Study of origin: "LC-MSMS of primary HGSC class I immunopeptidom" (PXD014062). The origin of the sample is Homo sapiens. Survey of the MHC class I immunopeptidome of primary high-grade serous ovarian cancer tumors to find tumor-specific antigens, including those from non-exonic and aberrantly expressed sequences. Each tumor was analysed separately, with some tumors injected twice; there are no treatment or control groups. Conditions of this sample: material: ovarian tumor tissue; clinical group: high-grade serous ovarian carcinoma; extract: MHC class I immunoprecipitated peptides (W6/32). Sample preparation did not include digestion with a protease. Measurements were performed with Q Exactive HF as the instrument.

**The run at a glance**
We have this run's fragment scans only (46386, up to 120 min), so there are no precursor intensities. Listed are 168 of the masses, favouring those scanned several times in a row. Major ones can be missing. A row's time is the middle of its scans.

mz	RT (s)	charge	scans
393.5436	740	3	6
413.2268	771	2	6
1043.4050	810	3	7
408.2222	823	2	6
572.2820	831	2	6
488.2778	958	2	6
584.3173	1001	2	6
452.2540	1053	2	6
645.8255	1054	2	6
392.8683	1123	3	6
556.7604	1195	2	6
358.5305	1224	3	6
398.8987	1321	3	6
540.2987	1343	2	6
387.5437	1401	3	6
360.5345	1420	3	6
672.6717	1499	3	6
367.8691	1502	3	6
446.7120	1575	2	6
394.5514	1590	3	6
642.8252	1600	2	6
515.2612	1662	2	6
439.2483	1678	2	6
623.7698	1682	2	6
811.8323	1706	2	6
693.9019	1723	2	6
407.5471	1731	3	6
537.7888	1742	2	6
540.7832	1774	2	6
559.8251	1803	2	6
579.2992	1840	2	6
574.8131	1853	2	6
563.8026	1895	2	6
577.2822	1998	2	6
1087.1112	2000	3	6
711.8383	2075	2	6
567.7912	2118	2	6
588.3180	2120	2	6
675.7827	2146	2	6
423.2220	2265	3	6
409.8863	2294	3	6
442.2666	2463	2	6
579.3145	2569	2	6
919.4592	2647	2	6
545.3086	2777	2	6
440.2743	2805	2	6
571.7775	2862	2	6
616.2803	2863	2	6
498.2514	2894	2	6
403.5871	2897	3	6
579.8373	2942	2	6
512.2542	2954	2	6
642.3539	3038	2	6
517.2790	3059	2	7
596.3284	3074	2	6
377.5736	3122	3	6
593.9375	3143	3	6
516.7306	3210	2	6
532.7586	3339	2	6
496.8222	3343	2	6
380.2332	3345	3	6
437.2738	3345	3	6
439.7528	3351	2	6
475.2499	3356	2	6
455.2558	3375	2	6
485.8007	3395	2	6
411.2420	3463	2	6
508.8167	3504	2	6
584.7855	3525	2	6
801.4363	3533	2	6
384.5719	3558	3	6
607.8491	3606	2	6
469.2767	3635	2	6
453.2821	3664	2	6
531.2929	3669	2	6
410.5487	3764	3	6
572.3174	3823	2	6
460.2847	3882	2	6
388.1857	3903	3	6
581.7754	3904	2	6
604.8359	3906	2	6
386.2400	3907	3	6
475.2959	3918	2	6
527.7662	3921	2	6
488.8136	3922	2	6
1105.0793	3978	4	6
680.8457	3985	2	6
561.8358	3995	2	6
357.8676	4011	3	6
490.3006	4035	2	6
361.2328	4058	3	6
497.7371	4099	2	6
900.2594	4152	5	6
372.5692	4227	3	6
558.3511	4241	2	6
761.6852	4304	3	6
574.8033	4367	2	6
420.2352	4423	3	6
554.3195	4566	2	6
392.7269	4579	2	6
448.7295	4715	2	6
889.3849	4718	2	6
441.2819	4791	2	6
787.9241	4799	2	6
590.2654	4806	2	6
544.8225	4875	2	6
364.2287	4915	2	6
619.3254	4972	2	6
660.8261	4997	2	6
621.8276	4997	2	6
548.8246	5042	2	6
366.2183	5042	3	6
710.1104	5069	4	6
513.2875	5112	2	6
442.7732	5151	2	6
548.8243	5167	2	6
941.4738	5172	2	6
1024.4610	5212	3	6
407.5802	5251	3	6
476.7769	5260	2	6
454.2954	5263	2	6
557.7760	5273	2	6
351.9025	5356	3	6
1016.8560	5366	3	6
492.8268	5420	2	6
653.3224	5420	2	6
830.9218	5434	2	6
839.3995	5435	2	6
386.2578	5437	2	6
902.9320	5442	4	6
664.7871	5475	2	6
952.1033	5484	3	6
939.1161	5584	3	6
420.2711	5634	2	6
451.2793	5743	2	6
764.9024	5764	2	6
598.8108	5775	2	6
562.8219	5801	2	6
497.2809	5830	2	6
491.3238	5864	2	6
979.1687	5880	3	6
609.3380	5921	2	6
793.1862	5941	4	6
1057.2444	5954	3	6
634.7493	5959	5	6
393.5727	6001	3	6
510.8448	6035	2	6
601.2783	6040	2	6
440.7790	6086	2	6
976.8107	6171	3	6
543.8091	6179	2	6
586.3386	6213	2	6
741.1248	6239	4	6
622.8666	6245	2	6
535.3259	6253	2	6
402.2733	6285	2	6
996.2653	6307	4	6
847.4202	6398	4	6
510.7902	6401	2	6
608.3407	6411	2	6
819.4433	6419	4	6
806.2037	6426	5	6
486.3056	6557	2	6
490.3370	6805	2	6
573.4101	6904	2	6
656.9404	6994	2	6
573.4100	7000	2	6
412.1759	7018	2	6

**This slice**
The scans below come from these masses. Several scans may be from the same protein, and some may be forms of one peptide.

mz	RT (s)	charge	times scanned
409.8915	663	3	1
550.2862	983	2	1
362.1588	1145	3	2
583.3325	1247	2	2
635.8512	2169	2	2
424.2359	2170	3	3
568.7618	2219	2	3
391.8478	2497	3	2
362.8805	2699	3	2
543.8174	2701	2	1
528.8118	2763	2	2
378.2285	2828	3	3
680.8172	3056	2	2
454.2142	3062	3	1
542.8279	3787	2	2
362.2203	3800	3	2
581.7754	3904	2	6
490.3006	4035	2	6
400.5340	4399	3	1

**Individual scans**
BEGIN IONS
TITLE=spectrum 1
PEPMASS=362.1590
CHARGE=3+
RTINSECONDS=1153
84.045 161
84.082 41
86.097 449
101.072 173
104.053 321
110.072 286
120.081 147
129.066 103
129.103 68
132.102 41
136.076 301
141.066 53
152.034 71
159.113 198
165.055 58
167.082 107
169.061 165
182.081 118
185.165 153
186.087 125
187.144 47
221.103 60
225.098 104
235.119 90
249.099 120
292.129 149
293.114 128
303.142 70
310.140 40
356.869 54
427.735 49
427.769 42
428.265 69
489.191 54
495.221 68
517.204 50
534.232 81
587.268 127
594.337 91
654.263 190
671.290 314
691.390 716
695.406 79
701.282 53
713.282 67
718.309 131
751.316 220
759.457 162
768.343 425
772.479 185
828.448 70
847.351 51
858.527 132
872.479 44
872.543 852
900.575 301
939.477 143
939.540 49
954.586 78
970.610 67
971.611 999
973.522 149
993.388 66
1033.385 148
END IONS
Fragment ions: 182.08 -> y1 +Y, 310.14 -> y2 +Q, 534.23 -> y4 +SH, 671.29 -> y5 +H, 768.34 -> y6 +P, 186.09 -> b2 +GQ, 292.13 -> y2-18, 293.11 -> y2-17, 517.20 -> y4-17, 654.26 -> y5-17, 751.32 -> y6-17, 169.06 -> b2-17, 587.27 -> internal PHSHQ, 84.05 -> Imm-Q-17, 101.07 -> Imm-Q, 104.05 -> Imm-M, 110.07 -> Imm-H, 136.08 -> Imm-Y
Plausible peptides:
#1 GQMPHSHQY - 0.99
Source protein: Dual specificity tyrosine-phosphorylation-regulated kinase 1A (DYRK1A, Q13627)

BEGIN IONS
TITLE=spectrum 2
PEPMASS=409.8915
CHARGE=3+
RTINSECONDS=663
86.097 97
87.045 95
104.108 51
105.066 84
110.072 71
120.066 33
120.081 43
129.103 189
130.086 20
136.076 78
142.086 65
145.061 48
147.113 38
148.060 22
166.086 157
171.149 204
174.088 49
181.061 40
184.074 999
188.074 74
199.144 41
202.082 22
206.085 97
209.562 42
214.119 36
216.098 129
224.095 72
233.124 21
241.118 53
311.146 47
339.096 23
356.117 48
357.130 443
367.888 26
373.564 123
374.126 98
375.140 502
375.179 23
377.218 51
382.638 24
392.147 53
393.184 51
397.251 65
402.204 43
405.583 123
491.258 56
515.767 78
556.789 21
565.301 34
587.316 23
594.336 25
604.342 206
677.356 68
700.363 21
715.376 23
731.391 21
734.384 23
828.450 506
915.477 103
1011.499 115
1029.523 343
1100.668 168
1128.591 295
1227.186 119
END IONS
Fragment ions: 147.11 -> y1 +K, 594.34 -> y4 +RQY, 731.39 -> y5 +H, 828.45 -> y6 +P, 915.48 -> y7 +S, 1029.52 -> y8 +N, 1128.59 -> y9 +V, 199.14 -> b2 +VV, 129.10 -> y1-18, 130.09 -> y1-17, 171.15 -> a2, 110.07 -> Imm-H, 136.08 -> Imm-Y
Plausible peptides:
#1 VVNSPHRQYK - 0.99
Source protein: Solute carrier family 25 member 32 (SLC25A32, Q9H2D1)

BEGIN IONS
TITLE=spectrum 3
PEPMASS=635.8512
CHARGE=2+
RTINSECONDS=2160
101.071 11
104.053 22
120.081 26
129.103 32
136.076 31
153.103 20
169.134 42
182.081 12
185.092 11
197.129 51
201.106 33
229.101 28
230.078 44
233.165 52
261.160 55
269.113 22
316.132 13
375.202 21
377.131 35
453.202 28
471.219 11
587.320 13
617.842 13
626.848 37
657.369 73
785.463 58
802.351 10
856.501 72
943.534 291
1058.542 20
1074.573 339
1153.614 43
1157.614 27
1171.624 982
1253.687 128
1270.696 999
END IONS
Fragment ions: 657.37 -> y6, 785.46 -> y7 +K, 856.50 -> y8 +A, 943.53 -> y9 +S, 1074.57 -> y10 +M, 1171.62 -> y11 +P, 197.13 -> b2 +VP, 1153.61 -> y11-18, 169.13 -> a2, 626.85 -> precursor-18^2, 1270.70 -> precursor, 201.11 -> internal PM-28, 229.10 -> internal PM, 316.13 -> internal PMS, 104.05 -> Imm-M
Plausible peptides:
#1 VPMSAKNRPGTL - 0.99
Source protein: Sickle tail protein homolog (KIAA1217, Q5T5P2)

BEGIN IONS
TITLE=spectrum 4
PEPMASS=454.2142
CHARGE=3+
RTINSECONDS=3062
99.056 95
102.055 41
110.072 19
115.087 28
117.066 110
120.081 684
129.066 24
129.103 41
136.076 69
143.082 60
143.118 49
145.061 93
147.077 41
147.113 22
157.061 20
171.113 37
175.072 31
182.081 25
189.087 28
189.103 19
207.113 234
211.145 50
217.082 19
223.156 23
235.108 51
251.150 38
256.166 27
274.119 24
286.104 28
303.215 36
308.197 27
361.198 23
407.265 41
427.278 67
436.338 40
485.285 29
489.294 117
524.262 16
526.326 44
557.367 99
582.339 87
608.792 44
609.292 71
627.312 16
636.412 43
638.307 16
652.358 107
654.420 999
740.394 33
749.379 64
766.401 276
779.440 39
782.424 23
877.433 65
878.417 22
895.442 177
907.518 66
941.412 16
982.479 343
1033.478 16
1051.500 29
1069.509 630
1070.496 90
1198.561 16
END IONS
Fragment ions: 147.11 -> y1 +K, 303.22 -> y2 +R, 489.29 -> y3 +W, 652.36 -> y4 +Y, 766.40 -> y5 +N, 895.44 -> y6 +E, 982.48 -> y7 +S, 1069.51 -> y8 +S, 608.79 -> y9^2 +F, 145.06 -> b2 +GS, 129.10 -> y1-18, 749.38 -> y5-17, 877.43 -> y6-18, 878.42 -> y6-17, 1051.50 -> y8-18, 1198.56 -> y9-18, 274.12 -> b3-18, 117.07 -> a2, 147.08 -> internal SS-28, 157.06 -> internal SS-18, 175.07 -> internal SS, 189.09 -> internal SE-28, 207.11 -> internal SF-28, 217.08 -> internal SE, 235.11 -> internal SF, 102.06 -> Imm-E, 120.08 -> Imm-F, 136.08 -> Imm-Y
Plausible peptides:
#1 GSFSSENYWRK - 0.99
Source protein: RNA demethylase ALKBH5 (ALKBH5, Q6P6C2)

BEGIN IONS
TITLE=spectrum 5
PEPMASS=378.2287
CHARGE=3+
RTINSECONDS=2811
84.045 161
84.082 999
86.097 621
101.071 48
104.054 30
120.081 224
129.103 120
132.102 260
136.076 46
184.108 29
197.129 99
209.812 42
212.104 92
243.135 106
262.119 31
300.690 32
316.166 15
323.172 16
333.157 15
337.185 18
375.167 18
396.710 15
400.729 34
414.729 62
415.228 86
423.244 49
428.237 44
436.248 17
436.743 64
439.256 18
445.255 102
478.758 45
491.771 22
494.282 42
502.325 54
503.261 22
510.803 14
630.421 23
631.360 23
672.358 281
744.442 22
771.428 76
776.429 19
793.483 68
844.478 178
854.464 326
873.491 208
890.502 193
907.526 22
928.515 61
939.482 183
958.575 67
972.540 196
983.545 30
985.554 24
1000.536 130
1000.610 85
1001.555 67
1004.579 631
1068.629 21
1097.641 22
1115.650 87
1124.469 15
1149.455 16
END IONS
Fragment ions: 132.10 -> y1 +L, 502.33 -> y4 +KLE, 630.42 -> y5 +K, 793.48 -> y6 +Y, 907.53 -> y7 +N, 1004.58 -> y8 +P, 503.26 -> b4, 631.36 -> b5 +K, 243.14 -> y2-18, 890.50 -> y7-17, 494.28 -> y8-17^2, 323.17 -> b3-17, 375.17 -> internal PNY, 744.44 -> internal PNYKKL, 84.05 -> Imm-E-18, 84.08 -> Imm-K-17, 86.10 -> Imm-L/I, 136.08 -> Imm-Y
Plausible peptides:
#1 KPNYKKLEL - 0.99
Source protein: Kinesin-like protein KIF2A (KIF2A, O00139)

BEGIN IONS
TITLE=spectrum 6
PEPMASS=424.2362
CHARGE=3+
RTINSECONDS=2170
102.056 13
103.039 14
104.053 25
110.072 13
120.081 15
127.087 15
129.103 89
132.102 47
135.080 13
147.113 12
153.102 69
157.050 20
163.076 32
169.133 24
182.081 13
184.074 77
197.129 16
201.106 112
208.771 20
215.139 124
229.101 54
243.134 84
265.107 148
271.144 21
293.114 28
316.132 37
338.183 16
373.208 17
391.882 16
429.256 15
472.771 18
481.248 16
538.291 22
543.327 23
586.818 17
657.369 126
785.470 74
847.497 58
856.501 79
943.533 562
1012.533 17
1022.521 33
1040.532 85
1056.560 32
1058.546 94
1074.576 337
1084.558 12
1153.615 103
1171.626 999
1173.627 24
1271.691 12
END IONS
The same neutral mass as scan 3, in a different charge state and at about the same time. Recurring here: scan 3's b2, y6, y7, y8, y9, y10 and y11.
Fragment ions: 132.10 -> y1 +L, 543.33 -> y5, 657.37 -> y6 +N, 785.47 -> y7 +K, 856.50 -> y8 +A, 943.53 -> y9 +S, 1074.58 -> y10 +M, 1171.63 -> y11 +P, 197.13 -> b2 +VP, 215.14 -> y2-18, 1056.56 -> y10-18, 1153.62 -> y11-18, 169.13 -> a2, 201.11 -> internal PM-28, 229.10 -> internal PM, 316.13 -> internal PMS, 104.05 -> Imm-M
Plausible peptides:
#1 VPMSAKNRPGTL - 0.99
Source protein: Sickle tail protein homolog (KIAA1217, Q5T5P2)

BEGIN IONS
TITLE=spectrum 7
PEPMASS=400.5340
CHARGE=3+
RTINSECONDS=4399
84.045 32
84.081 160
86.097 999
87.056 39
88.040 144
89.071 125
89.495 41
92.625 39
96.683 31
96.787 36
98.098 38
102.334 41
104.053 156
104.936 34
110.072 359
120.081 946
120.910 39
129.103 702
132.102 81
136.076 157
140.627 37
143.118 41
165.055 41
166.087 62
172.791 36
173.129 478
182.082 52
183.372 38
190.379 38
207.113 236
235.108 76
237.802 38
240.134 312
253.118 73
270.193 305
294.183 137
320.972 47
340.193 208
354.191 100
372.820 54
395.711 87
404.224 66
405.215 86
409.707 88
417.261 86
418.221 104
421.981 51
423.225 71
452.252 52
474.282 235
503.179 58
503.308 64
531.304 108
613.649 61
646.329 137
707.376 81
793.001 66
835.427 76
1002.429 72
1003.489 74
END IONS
Fragment ions: 166.09 -> y1 +F, 294.18 -> y2 +K, 423.23 -> y3 +E, 270.19 -> b2 +RL, 417.26 -> b3 +F, 474.28 -> b4 +G, 531.30 -> b5 +G, 646.33 -> b6 +D, 405.22 -> y3-18, 503.31 -> a5, 84.05 -> Imm-E-18, 84.08 -> Imm-K-17, 86.10 -> Imm-L/I, 88.04 -> Imm-D, 104.05 -> Imm-M, 120.08 -> Imm-F
Plausible peptides:
#1 RLFGGDMEKF - 0.99
Source protein: Rho GTPase-activating protein 4 (ARHGAP4, P98171)

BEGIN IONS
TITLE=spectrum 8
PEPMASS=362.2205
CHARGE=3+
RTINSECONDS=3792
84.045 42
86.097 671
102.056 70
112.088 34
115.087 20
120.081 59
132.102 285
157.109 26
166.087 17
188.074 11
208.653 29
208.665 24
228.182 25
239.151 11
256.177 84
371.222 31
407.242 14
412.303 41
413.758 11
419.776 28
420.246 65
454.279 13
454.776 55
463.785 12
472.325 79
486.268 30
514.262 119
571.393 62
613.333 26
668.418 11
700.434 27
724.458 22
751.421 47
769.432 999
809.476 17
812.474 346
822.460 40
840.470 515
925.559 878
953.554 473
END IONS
Fragment ions: 132.10 -> y1 +L, 472.33 -> y4 +RAL, 571.39 -> y5 +V, 700.43 -> y6 +E, 256.18 -> b2 +RV, 514.26 -> b4 +EE, 613.33 -> b5 +V, 769.43 -> b6 +R, 840.47 -> b7 +A, 953.55 -> b8 +L, 239.15 -> b2-17, 751.42 -> b6-18, 822.46 -> b7-18, 228.18 -> a2, 486.27 -> a4, 812.47 -> a7, 925.56 -> a8, 84.05 -> Imm-E-18, 86.10 -> Imm-L/I, 102.06 -> Imm-E, 112.09 -> Imm-R-17
Plausible peptides:
#1 RVEEVRALL - 0.99
Source protein: Cyclin-dependent kinase inhibitor 2A (CDKN2A, P42771)

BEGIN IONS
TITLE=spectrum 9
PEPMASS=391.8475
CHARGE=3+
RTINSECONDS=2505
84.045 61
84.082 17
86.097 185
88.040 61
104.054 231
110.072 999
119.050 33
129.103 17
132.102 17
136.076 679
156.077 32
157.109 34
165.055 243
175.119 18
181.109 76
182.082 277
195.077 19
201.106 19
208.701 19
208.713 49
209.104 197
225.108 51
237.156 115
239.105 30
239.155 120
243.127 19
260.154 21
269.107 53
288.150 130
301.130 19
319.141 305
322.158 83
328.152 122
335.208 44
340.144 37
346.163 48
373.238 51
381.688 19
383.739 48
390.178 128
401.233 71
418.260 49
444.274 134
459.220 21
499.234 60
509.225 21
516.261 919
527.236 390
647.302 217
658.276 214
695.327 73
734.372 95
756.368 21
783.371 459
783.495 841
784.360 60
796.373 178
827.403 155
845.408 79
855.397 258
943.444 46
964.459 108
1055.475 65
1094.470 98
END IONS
Fragment ions: 182.08 -> y1 +Y, 319.14 -> y2 +H, 390.18 -> y3 +A, 527.24 -> y4 +H, 658.28 -> y5 +M, 288.15 -> b2 +RM, 401.23 -> b3 +I, 516.26 -> b4 +D, 647.30 -> b5 +M, 784.36 -> b6 +H, 855.40 -> b7 +A, 301.13 -> y2-18, 509.23 -> y4-18, 499.23 -> b4-17, 260.15 -> a2, 373.24 -> a3, 756.37 -> a6, 827.40 -> a7, 181.11 -> internal HA-28, 209.10 -> internal HA, 269.11 -> internal MH, 340.14 -> internal MHA, 346.16 -> internal HAH, 86.10 -> Imm-L/I, 88.04 -> Imm-D, 104.05 -> Imm-M, 110.07 -> Imm-H, 136.08 -> Imm-Y
Plausible peptides:
#1 RMIDMHAHY - 0.99
Source protein: Sickle tail protein homolog (KIAA1217, Q5T5P2)

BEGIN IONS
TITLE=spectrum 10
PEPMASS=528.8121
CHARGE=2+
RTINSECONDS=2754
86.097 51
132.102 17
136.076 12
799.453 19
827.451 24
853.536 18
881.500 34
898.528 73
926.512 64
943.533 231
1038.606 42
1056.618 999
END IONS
Fragment ions: 132.10 -> y1 +L, 943.53 -> y8, 926.51 -> y8-17, 1056.62 -> precursor, 86.10 -> Imm-L/I
Plausible peptides:
#1 IPRDRISSL - 0.90
Source protein: Sickle tail protein homolog (KIAA1217, Q5T5P2)

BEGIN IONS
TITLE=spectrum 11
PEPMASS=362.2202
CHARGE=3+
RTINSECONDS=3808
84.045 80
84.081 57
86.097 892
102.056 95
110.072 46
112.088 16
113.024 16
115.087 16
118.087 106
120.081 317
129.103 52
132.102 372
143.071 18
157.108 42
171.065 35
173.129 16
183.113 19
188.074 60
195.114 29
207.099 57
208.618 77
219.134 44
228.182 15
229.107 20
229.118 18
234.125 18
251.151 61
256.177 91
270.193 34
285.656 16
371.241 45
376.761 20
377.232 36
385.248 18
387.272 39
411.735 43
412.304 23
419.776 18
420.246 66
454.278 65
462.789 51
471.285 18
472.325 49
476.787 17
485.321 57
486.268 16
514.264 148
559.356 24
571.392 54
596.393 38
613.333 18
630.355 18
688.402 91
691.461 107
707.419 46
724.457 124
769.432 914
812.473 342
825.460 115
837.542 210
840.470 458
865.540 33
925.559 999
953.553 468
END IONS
The same precursor as scan 8 and at about the same time. The peaks in common include that scan's b4, b5, b6, b7, b8, y1, y4 and y5.
Fragment ions: 132.10 -> y1 +L, 472.33 -> y4 +RAL, 571.39 -> y5 +V, 256.18 -> b2 +RV, 514.26 -> b4 +EE, 613.33 -> b5 +V, 769.43 -> b6 +R, 840.47 -> b7 +A, 953.55 -> b8 +L, 411.74 -> b7-18^2, 228.18 -> a2, 486.27 -> a4, 812.47 -> a7, 925.56 -> a8, 229.12 -> internal VE, 84.05 -> Imm-E-18, 86.10 -> Imm-L/I, 102.06 -> Imm-E, 112.09 -> Imm-R-17
Plausible peptides:
#1 RVEEVRALL - 0.99
Source protein: Cyclin-dependent kinase inhibitor 2A (CDKN2A, P42771)

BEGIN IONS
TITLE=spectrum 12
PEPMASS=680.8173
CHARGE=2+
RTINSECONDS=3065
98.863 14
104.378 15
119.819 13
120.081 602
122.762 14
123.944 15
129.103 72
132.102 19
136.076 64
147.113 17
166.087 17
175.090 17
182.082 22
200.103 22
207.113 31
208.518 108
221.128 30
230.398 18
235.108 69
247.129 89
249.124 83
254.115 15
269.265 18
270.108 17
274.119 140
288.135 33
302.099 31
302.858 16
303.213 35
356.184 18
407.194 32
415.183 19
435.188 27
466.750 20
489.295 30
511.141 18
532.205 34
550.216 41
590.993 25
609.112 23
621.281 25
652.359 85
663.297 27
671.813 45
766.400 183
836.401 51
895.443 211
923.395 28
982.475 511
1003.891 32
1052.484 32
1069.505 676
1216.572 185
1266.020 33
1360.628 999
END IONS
The same neutral mass as scan 4, in a different charge state and at about the same time. Shared peaks include that scan's y1, y2, y3, y4, y5, y6, y7 and y8.
Fragment ions: 147.11 -> y1 +K, 303.21 -> y2 +R, 489.30 -> y3 +W, 652.36 -> y4 +Y, 766.40 -> y5 +N, 895.44 -> y6 +E, 982.48 -> y7 +S, 1069.51 -> y8 +S, 1216.57 -> y9 +F, 129.10 -> y1-18, 1052.48 -> y8-17, 274.12 -> b3-18, 671.81 -> precursor-18^2, 1360.63 -> precursor, 207.11 -> internal SF-28, 235.11 -> internal SF, 120.08 -> Imm-F, 136.08 -> Imm-Y
Plausible peptides:
#1 GSFSSENYWRK - 0.99
Source protein: RNA demethylase ALKBH5 (ALKBH5, Q6P6C2)

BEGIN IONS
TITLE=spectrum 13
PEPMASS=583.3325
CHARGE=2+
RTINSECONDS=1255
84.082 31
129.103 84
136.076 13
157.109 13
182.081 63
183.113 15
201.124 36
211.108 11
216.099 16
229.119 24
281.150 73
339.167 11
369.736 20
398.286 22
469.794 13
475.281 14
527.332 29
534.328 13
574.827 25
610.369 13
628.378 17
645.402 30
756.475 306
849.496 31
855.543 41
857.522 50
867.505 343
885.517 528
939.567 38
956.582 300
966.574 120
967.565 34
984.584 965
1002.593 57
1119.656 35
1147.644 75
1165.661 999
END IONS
Fragment ions: 182.08 -> y1 +Y, 281.15 -> y2 +V, 398.29 -> b3 +RIK, 527.33 -> b4 +E, 628.38 -> b5 +T, 756.48 -> b6 +K, 885.52 -> b7 +E, 984.58 -> b8 +V, 610.37 -> b5-18, 369.74 -> b6-18^2, 867.51 -> b7-18, 966.57 -> b8-18, 967.57 -> b8-17, 857.52 -> a7, 1165.66 -> precursor, 201.12 -> internal EV-28, 211.11 -> internal EV-18, 229.12 -> internal EV, 84.08 -> Imm-K-17, 136.08 -> Imm-Y
Plausible peptides:
#1 RIKETKEVY - 0.99
Source protein: RuvB-like 1 (RUVBL1, Q9Y265)

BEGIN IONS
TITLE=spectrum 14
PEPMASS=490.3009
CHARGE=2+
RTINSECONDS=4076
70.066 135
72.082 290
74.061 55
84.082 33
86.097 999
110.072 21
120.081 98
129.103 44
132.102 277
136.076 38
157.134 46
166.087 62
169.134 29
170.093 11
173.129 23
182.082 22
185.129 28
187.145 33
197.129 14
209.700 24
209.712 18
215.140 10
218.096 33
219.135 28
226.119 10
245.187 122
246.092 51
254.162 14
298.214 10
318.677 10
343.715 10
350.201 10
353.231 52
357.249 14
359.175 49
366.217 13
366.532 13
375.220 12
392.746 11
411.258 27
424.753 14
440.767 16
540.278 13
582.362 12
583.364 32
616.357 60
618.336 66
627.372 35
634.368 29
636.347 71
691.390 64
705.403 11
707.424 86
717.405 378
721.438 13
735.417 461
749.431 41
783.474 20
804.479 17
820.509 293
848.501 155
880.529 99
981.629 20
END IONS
Fragment ions: 132.10 -> y1 +L, 245.19 -> y2 +L, 627.37 -> y6, 783.47 -> y7 +R, 880.53 -> y8 +P, 440.77 -> y8^2, 197.13 -> b2 +VP, 353.23 -> b3 +R, 634.37 -> b6 +PPS, 735.42 -> b7 +T, 848.50 -> b8 +L, 424.75 -> b8^2, 616.36 -> b6-18, 717.41 -> b7-18, 169.13 -> a2, 707.42 -> a7, 820.51 -> a8, 187.15 -> internal TL-28, 215.14 -> internal TL, 254.16 -> internal PR, 636.35 -> internal PRPPST, 70.07 -> Imm-P, 72.08 -> Imm-V, 74.06 -> Imm-T, 86.10 -> Imm-L/I
Plausible peptides:
#1 VPRPPSTLL - 0.99
Source protein: Forkhead box protein J1 (FOXJ1, Q92949)

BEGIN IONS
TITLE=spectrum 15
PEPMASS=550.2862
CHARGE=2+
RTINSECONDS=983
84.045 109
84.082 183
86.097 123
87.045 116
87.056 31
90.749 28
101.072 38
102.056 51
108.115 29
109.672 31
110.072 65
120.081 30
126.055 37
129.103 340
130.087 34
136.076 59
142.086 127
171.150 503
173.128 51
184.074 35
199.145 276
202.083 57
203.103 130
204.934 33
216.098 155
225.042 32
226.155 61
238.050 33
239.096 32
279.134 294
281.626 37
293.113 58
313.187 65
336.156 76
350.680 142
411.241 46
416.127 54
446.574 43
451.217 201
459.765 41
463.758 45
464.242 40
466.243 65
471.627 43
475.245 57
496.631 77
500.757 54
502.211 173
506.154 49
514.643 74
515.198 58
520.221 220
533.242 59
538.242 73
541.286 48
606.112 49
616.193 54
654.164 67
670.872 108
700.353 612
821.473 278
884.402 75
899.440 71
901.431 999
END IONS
Against scan 2, the neutral mass is about 128.09 Da lighter. Shared peaks include scan 2's b2. Moved by the same mass: scan 2's y4 to 466.24 (y3 here), y6 to 700.35 (y5 here), y8 to 901.43 (y7 here).
Fragment ions: 466.24 -> y3 +RQY, 700.35 -> y5 +PH, 350.68 -> y5^2, 901.43 -> y7 +NS, 451.22 -> y7^2, 500.76 -> y8^2 +V, 199.15 -> b2 +VV, 313.19 -> b3 +N, 293.11 -> y2-17, 884.40 -> y7-17, 171.15 -> a2, 541.29 -> precursor-18^2, 184.07 -> internal NS-18, 202.08 -> internal NS, 84.05 -> Imm-Q-17, 87.06 -> Imm-N, 101.07 -> Imm-Q, 110.07 -> Imm-H, 136.08 -> Imm-Y
Plausible peptides:
#1 VVNSPHRQY - 0.98
Source protein: Solute carrier family 25 member 32 (SLC25A32, Q9H2D1)

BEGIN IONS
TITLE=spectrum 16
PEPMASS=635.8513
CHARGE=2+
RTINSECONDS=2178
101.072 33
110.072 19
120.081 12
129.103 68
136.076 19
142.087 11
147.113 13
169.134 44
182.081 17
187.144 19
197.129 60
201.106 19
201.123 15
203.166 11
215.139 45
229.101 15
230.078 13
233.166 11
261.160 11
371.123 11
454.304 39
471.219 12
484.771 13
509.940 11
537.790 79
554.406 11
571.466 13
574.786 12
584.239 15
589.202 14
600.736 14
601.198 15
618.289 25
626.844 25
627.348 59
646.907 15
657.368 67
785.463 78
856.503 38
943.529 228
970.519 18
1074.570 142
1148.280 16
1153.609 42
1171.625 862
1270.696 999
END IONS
Same precursor as scan 3 and at about the same time. Shared peaks include that scan's b2, y6, y7, y8, y9, y10 and y11.
Fragment ions: 657.37 -> y6, 785.46 -> y7 +K, 856.50 -> y8 +A, 943.53 -> y9 +S, 1074.57 -> y10 +M, 537.79 -> y10^2, 1171.63 -> y11 +P, 197.13 -> b2 +VP, 215.14 -> y2-18, 1153.61 -> y11-18, 169.13 -> a2, 626.84 -> precursor-18^2, 1270.70 -> precursor, 201.11 -> internal PM-28, 229.10 -> internal PM
Plausible peptides:
#1 VPMSAKNRPGTL - 0.99
Source protein: Sickle tail protein homolog (KIAA1217, Q5T5P2)

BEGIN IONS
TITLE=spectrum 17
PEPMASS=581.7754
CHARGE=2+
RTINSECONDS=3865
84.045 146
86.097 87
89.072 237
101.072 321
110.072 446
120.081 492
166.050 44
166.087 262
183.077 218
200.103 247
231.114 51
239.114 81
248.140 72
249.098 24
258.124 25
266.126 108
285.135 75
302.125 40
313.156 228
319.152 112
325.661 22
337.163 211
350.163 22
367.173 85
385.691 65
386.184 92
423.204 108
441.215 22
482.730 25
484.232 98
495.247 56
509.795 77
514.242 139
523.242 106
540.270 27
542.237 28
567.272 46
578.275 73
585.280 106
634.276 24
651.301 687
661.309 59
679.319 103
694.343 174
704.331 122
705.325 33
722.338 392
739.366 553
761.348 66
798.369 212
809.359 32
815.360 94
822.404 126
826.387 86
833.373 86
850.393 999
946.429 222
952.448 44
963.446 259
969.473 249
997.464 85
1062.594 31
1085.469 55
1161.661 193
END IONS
Fragment ions: 166.09 -> y1 +F, 313.16 -> y2 +F, 441.22 -> y3 +Q, 578.28 -> y4 +H, 679.32 -> y5 +T, 826.39 -> y6 +F, 963.45 -> y7 +H, 200.10 -> b2 +AQ, 337.16 -> b3 +H, 484.23 -> b4 +F, 585.28 -> b5 +T, 722.34 -> b6 +H, 850.39 -> b7 +Q, 997.46 -> b8 +F, 423.20 -> y3-18, 661.31 -> y5-18, 809.36 -> y6-17, 946.43 -> y7-17, 183.08 -> b2-17, 319.15 -> b3-18, 567.27 -> b5-18, 704.33 -> b6-18, 833.37 -> b7-17, 694.34 -> a6, 822.40 -> a7, 969.47 -> a8, 239.11 -> internal TH, 266.13 -> internal QH, 285.14 -> internal HF, 367.17 -> internal THQ, 386.18 -> internal HFT, 514.24 -> internal QHFT, 523.24 -> internal HFTH, 84.05 -> Imm-Q-17, 101.07 -> Imm-Q, 110.07 -> Imm-H, 120.08 -> Imm-F
Plausible peptides:
#1 AQHFTHQFF - 0.99
Source protein: Prostaglandin G/H synthase 1 (PTGS1, P23219) (or a close relative)

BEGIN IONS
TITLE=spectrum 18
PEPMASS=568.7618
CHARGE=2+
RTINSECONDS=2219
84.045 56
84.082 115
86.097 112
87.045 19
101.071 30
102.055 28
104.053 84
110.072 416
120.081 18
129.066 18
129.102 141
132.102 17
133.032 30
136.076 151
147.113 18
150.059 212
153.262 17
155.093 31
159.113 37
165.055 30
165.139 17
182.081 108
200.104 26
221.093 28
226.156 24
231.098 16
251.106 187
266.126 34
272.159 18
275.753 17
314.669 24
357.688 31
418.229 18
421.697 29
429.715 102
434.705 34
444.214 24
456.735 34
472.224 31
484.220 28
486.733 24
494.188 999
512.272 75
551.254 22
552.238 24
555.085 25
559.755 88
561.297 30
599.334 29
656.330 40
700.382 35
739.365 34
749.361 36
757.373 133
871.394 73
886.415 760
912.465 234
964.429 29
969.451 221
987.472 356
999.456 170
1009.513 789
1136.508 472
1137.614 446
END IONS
Fragment ions: 150.06 -> y1 +M, 251.11 -> y2 +T, 871.39 -> y7, 999.46 -> y8 +Q, 266.13 -> b2 +HQ, 656.33 -> b5 +RSF, 757.37 -> b6 +T, 886.42 -> b7 +E, 987.47 -> b8 +T, 739.37 -> b6-18, 434.71 -> b7-18^2, 969.45 -> b8-18, 559.76 -> precursor-18^2, 84.05 -> Imm-E-18, 101.07 -> Imm-Q, 102.06 -> Imm-E, 104.05 -> Imm-M, 110.07 -> Imm-H, 120.08 -> Imm-F
Plausible peptides:
#1 HQRSFTETM - 0.99
Source protein: MYG1 exonuclease (MYG1, Q9HB07)

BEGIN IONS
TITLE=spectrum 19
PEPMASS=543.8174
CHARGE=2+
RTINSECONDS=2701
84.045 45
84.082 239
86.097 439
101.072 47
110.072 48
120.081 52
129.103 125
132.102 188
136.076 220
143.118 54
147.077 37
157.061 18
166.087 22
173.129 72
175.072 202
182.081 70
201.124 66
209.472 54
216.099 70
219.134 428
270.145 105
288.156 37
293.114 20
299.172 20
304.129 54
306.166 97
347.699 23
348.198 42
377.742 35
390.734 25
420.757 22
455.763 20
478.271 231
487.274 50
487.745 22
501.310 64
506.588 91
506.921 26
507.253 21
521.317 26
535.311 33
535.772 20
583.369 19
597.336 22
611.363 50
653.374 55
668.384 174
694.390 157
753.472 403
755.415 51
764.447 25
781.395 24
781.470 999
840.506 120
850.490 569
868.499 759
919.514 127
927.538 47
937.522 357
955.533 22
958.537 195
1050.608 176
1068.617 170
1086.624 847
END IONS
Fragment ions: 132.10 -> y1 +L, 219.13 -> y2 +S, 306.17 -> y3 +S, 958.54 -> y10, 611.36 -> b6, 668.38 -> b7 +G, 781.47 -> b8 +L, 868.50 -> b9 +S, 955.53 -> b10 +S, 478.27 -> b10^2, 201.12 -> y2-18, 288.16 -> y3-18, 764.45 -> b8-17, 850.49 -> b9-18, 937.52 -> b10-18, 583.37 -> a6, 753.47 -> a8, 840.51 -> a9, 927.54 -> a10, 1086.62 -> precursor, 147.08 -> internal SS-28, 157.06 -> internal SS-18, 175.07 -> internal SS, 84.08 -> Imm-K-17, 86.10 -> Imm-L/I
Plausible peptides:
#1 KPRSAAGLSSL - 0.99
Source protein: Sickle tail protein homolog (KIAA1217, Q5T5P2)

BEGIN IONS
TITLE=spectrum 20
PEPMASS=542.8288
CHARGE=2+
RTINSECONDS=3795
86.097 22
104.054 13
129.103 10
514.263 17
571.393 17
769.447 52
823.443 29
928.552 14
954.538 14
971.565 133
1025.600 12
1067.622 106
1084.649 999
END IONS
Fragment ions: 571.39 -> y5, 928.55 -> y8 +VEE, 514.26 -> b4, 823.44 -> b7-17, 1084.65 -> precursor, 86.10 -> Imm-L/I
Plausible peptides:
#1 RVEEVRALL - 0.90
Source protein: Cyclin-dependent kinase inhibitor 2A (CDKN2A, P42771)

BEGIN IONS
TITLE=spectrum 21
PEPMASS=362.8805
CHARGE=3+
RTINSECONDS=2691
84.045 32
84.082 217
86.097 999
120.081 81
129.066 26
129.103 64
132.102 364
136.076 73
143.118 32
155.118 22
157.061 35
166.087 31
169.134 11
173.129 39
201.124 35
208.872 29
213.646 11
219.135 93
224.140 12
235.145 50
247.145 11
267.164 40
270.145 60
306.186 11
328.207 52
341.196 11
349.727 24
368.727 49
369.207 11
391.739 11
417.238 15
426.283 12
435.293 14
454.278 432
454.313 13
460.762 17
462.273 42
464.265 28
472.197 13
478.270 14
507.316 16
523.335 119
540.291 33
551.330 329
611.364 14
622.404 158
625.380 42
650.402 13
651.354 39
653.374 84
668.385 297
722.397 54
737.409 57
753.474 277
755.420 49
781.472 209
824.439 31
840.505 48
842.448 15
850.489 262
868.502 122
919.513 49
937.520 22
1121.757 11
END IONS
The same neutral mass as scan 19, in a different charge state and at about the same time. Recurring here: scan 19's b6, b7, b8, b9, b10^2, y1 and y2.
Fragment ions: 132.10 -> y1 +L, 219.14 -> y2 +S, 235.15 -> b4^2, 611.36 -> b6 +AA, 306.19 -> b6^2, 668.39 -> b7 +G, 781.47 -> b8 +L, 868.50 -> b9 +S, 478.27 -> b10^2 +S, 201.12 -> y2-18, 651.35 -> b7-17, 850.49 -> b9-18, 937.52 -> b10-18, 753.47 -> a8, 840.51 -> a9, 129.07 -> internal AG, 341.20 -> internal PRS, 540.29 -> internal PRSAAG, 84.08 -> Imm-K-17, 86.10 -> Imm-L/I
Plausible peptides:
#1 KPRSAAGLSSL - 0.99
Source protein: Sickle tail protein homolog (KIAA1217, Q5T5P2)

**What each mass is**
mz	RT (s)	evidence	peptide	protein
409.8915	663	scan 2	VVNSPHRQYK	SLC25A32
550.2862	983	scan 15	VVNSPHRQY	SLC25A32
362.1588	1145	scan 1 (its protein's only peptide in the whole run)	GQMPHSHQY	DYRK1A (rests on one peptide)
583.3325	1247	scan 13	RIKETKEVY	RUVBL1
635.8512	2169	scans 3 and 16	VPMSAKNRPGTL	KIAA1217
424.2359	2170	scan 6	VPMSAKNRPGTL	KIAA1217
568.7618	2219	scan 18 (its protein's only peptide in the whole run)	HQRSFTETM	MYG1 (rests on one peptide)
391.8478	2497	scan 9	RMIDMHAHY	KIAA1217
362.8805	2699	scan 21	KPRSAAGLSSL	KIAA1217
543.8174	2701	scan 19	KPRSAAGLSSL	KIAA1217
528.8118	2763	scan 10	IPRDRISSL	KIAA1217
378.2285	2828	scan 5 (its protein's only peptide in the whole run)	KPNYKKLEL	KIF2A (rests on one peptide)
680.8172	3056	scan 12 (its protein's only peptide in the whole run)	GSFSSENYWRK	ALKBH5 (rests on one peptide)
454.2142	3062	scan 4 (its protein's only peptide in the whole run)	GSFSSENYWRK	ALKBH5 (rests on one peptide)
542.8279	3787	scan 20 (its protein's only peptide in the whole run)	RVEEVRALL	CDKN2A (rests on one peptide)
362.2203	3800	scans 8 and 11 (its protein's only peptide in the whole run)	RVEEVRALL	CDKN2A (rests on one peptide)
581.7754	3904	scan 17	AQHFTHQFF	PTGS1 (or a close relative)
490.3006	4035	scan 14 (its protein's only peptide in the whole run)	VPRPPSTLL	FOXJ1 (rests on one peptide)
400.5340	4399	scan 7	RLFGGDMEKF	ARHGAP4

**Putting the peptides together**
- Scans 2 and 15: 2 peptides of Solute carrier family 25 member 32 (SLC25A32, Q9H2D1). These scans cover residues 155-164 of its 315 residues.
- Scans 3, 6, 9, 10, 16, 19 and 21: 4 peptides of Sickle tail protein homolog (KIAA1217, Q5T5P2). These scans cover residues 346-354, 482-490, 523-533 and 1750-1761 of its 1943 residues.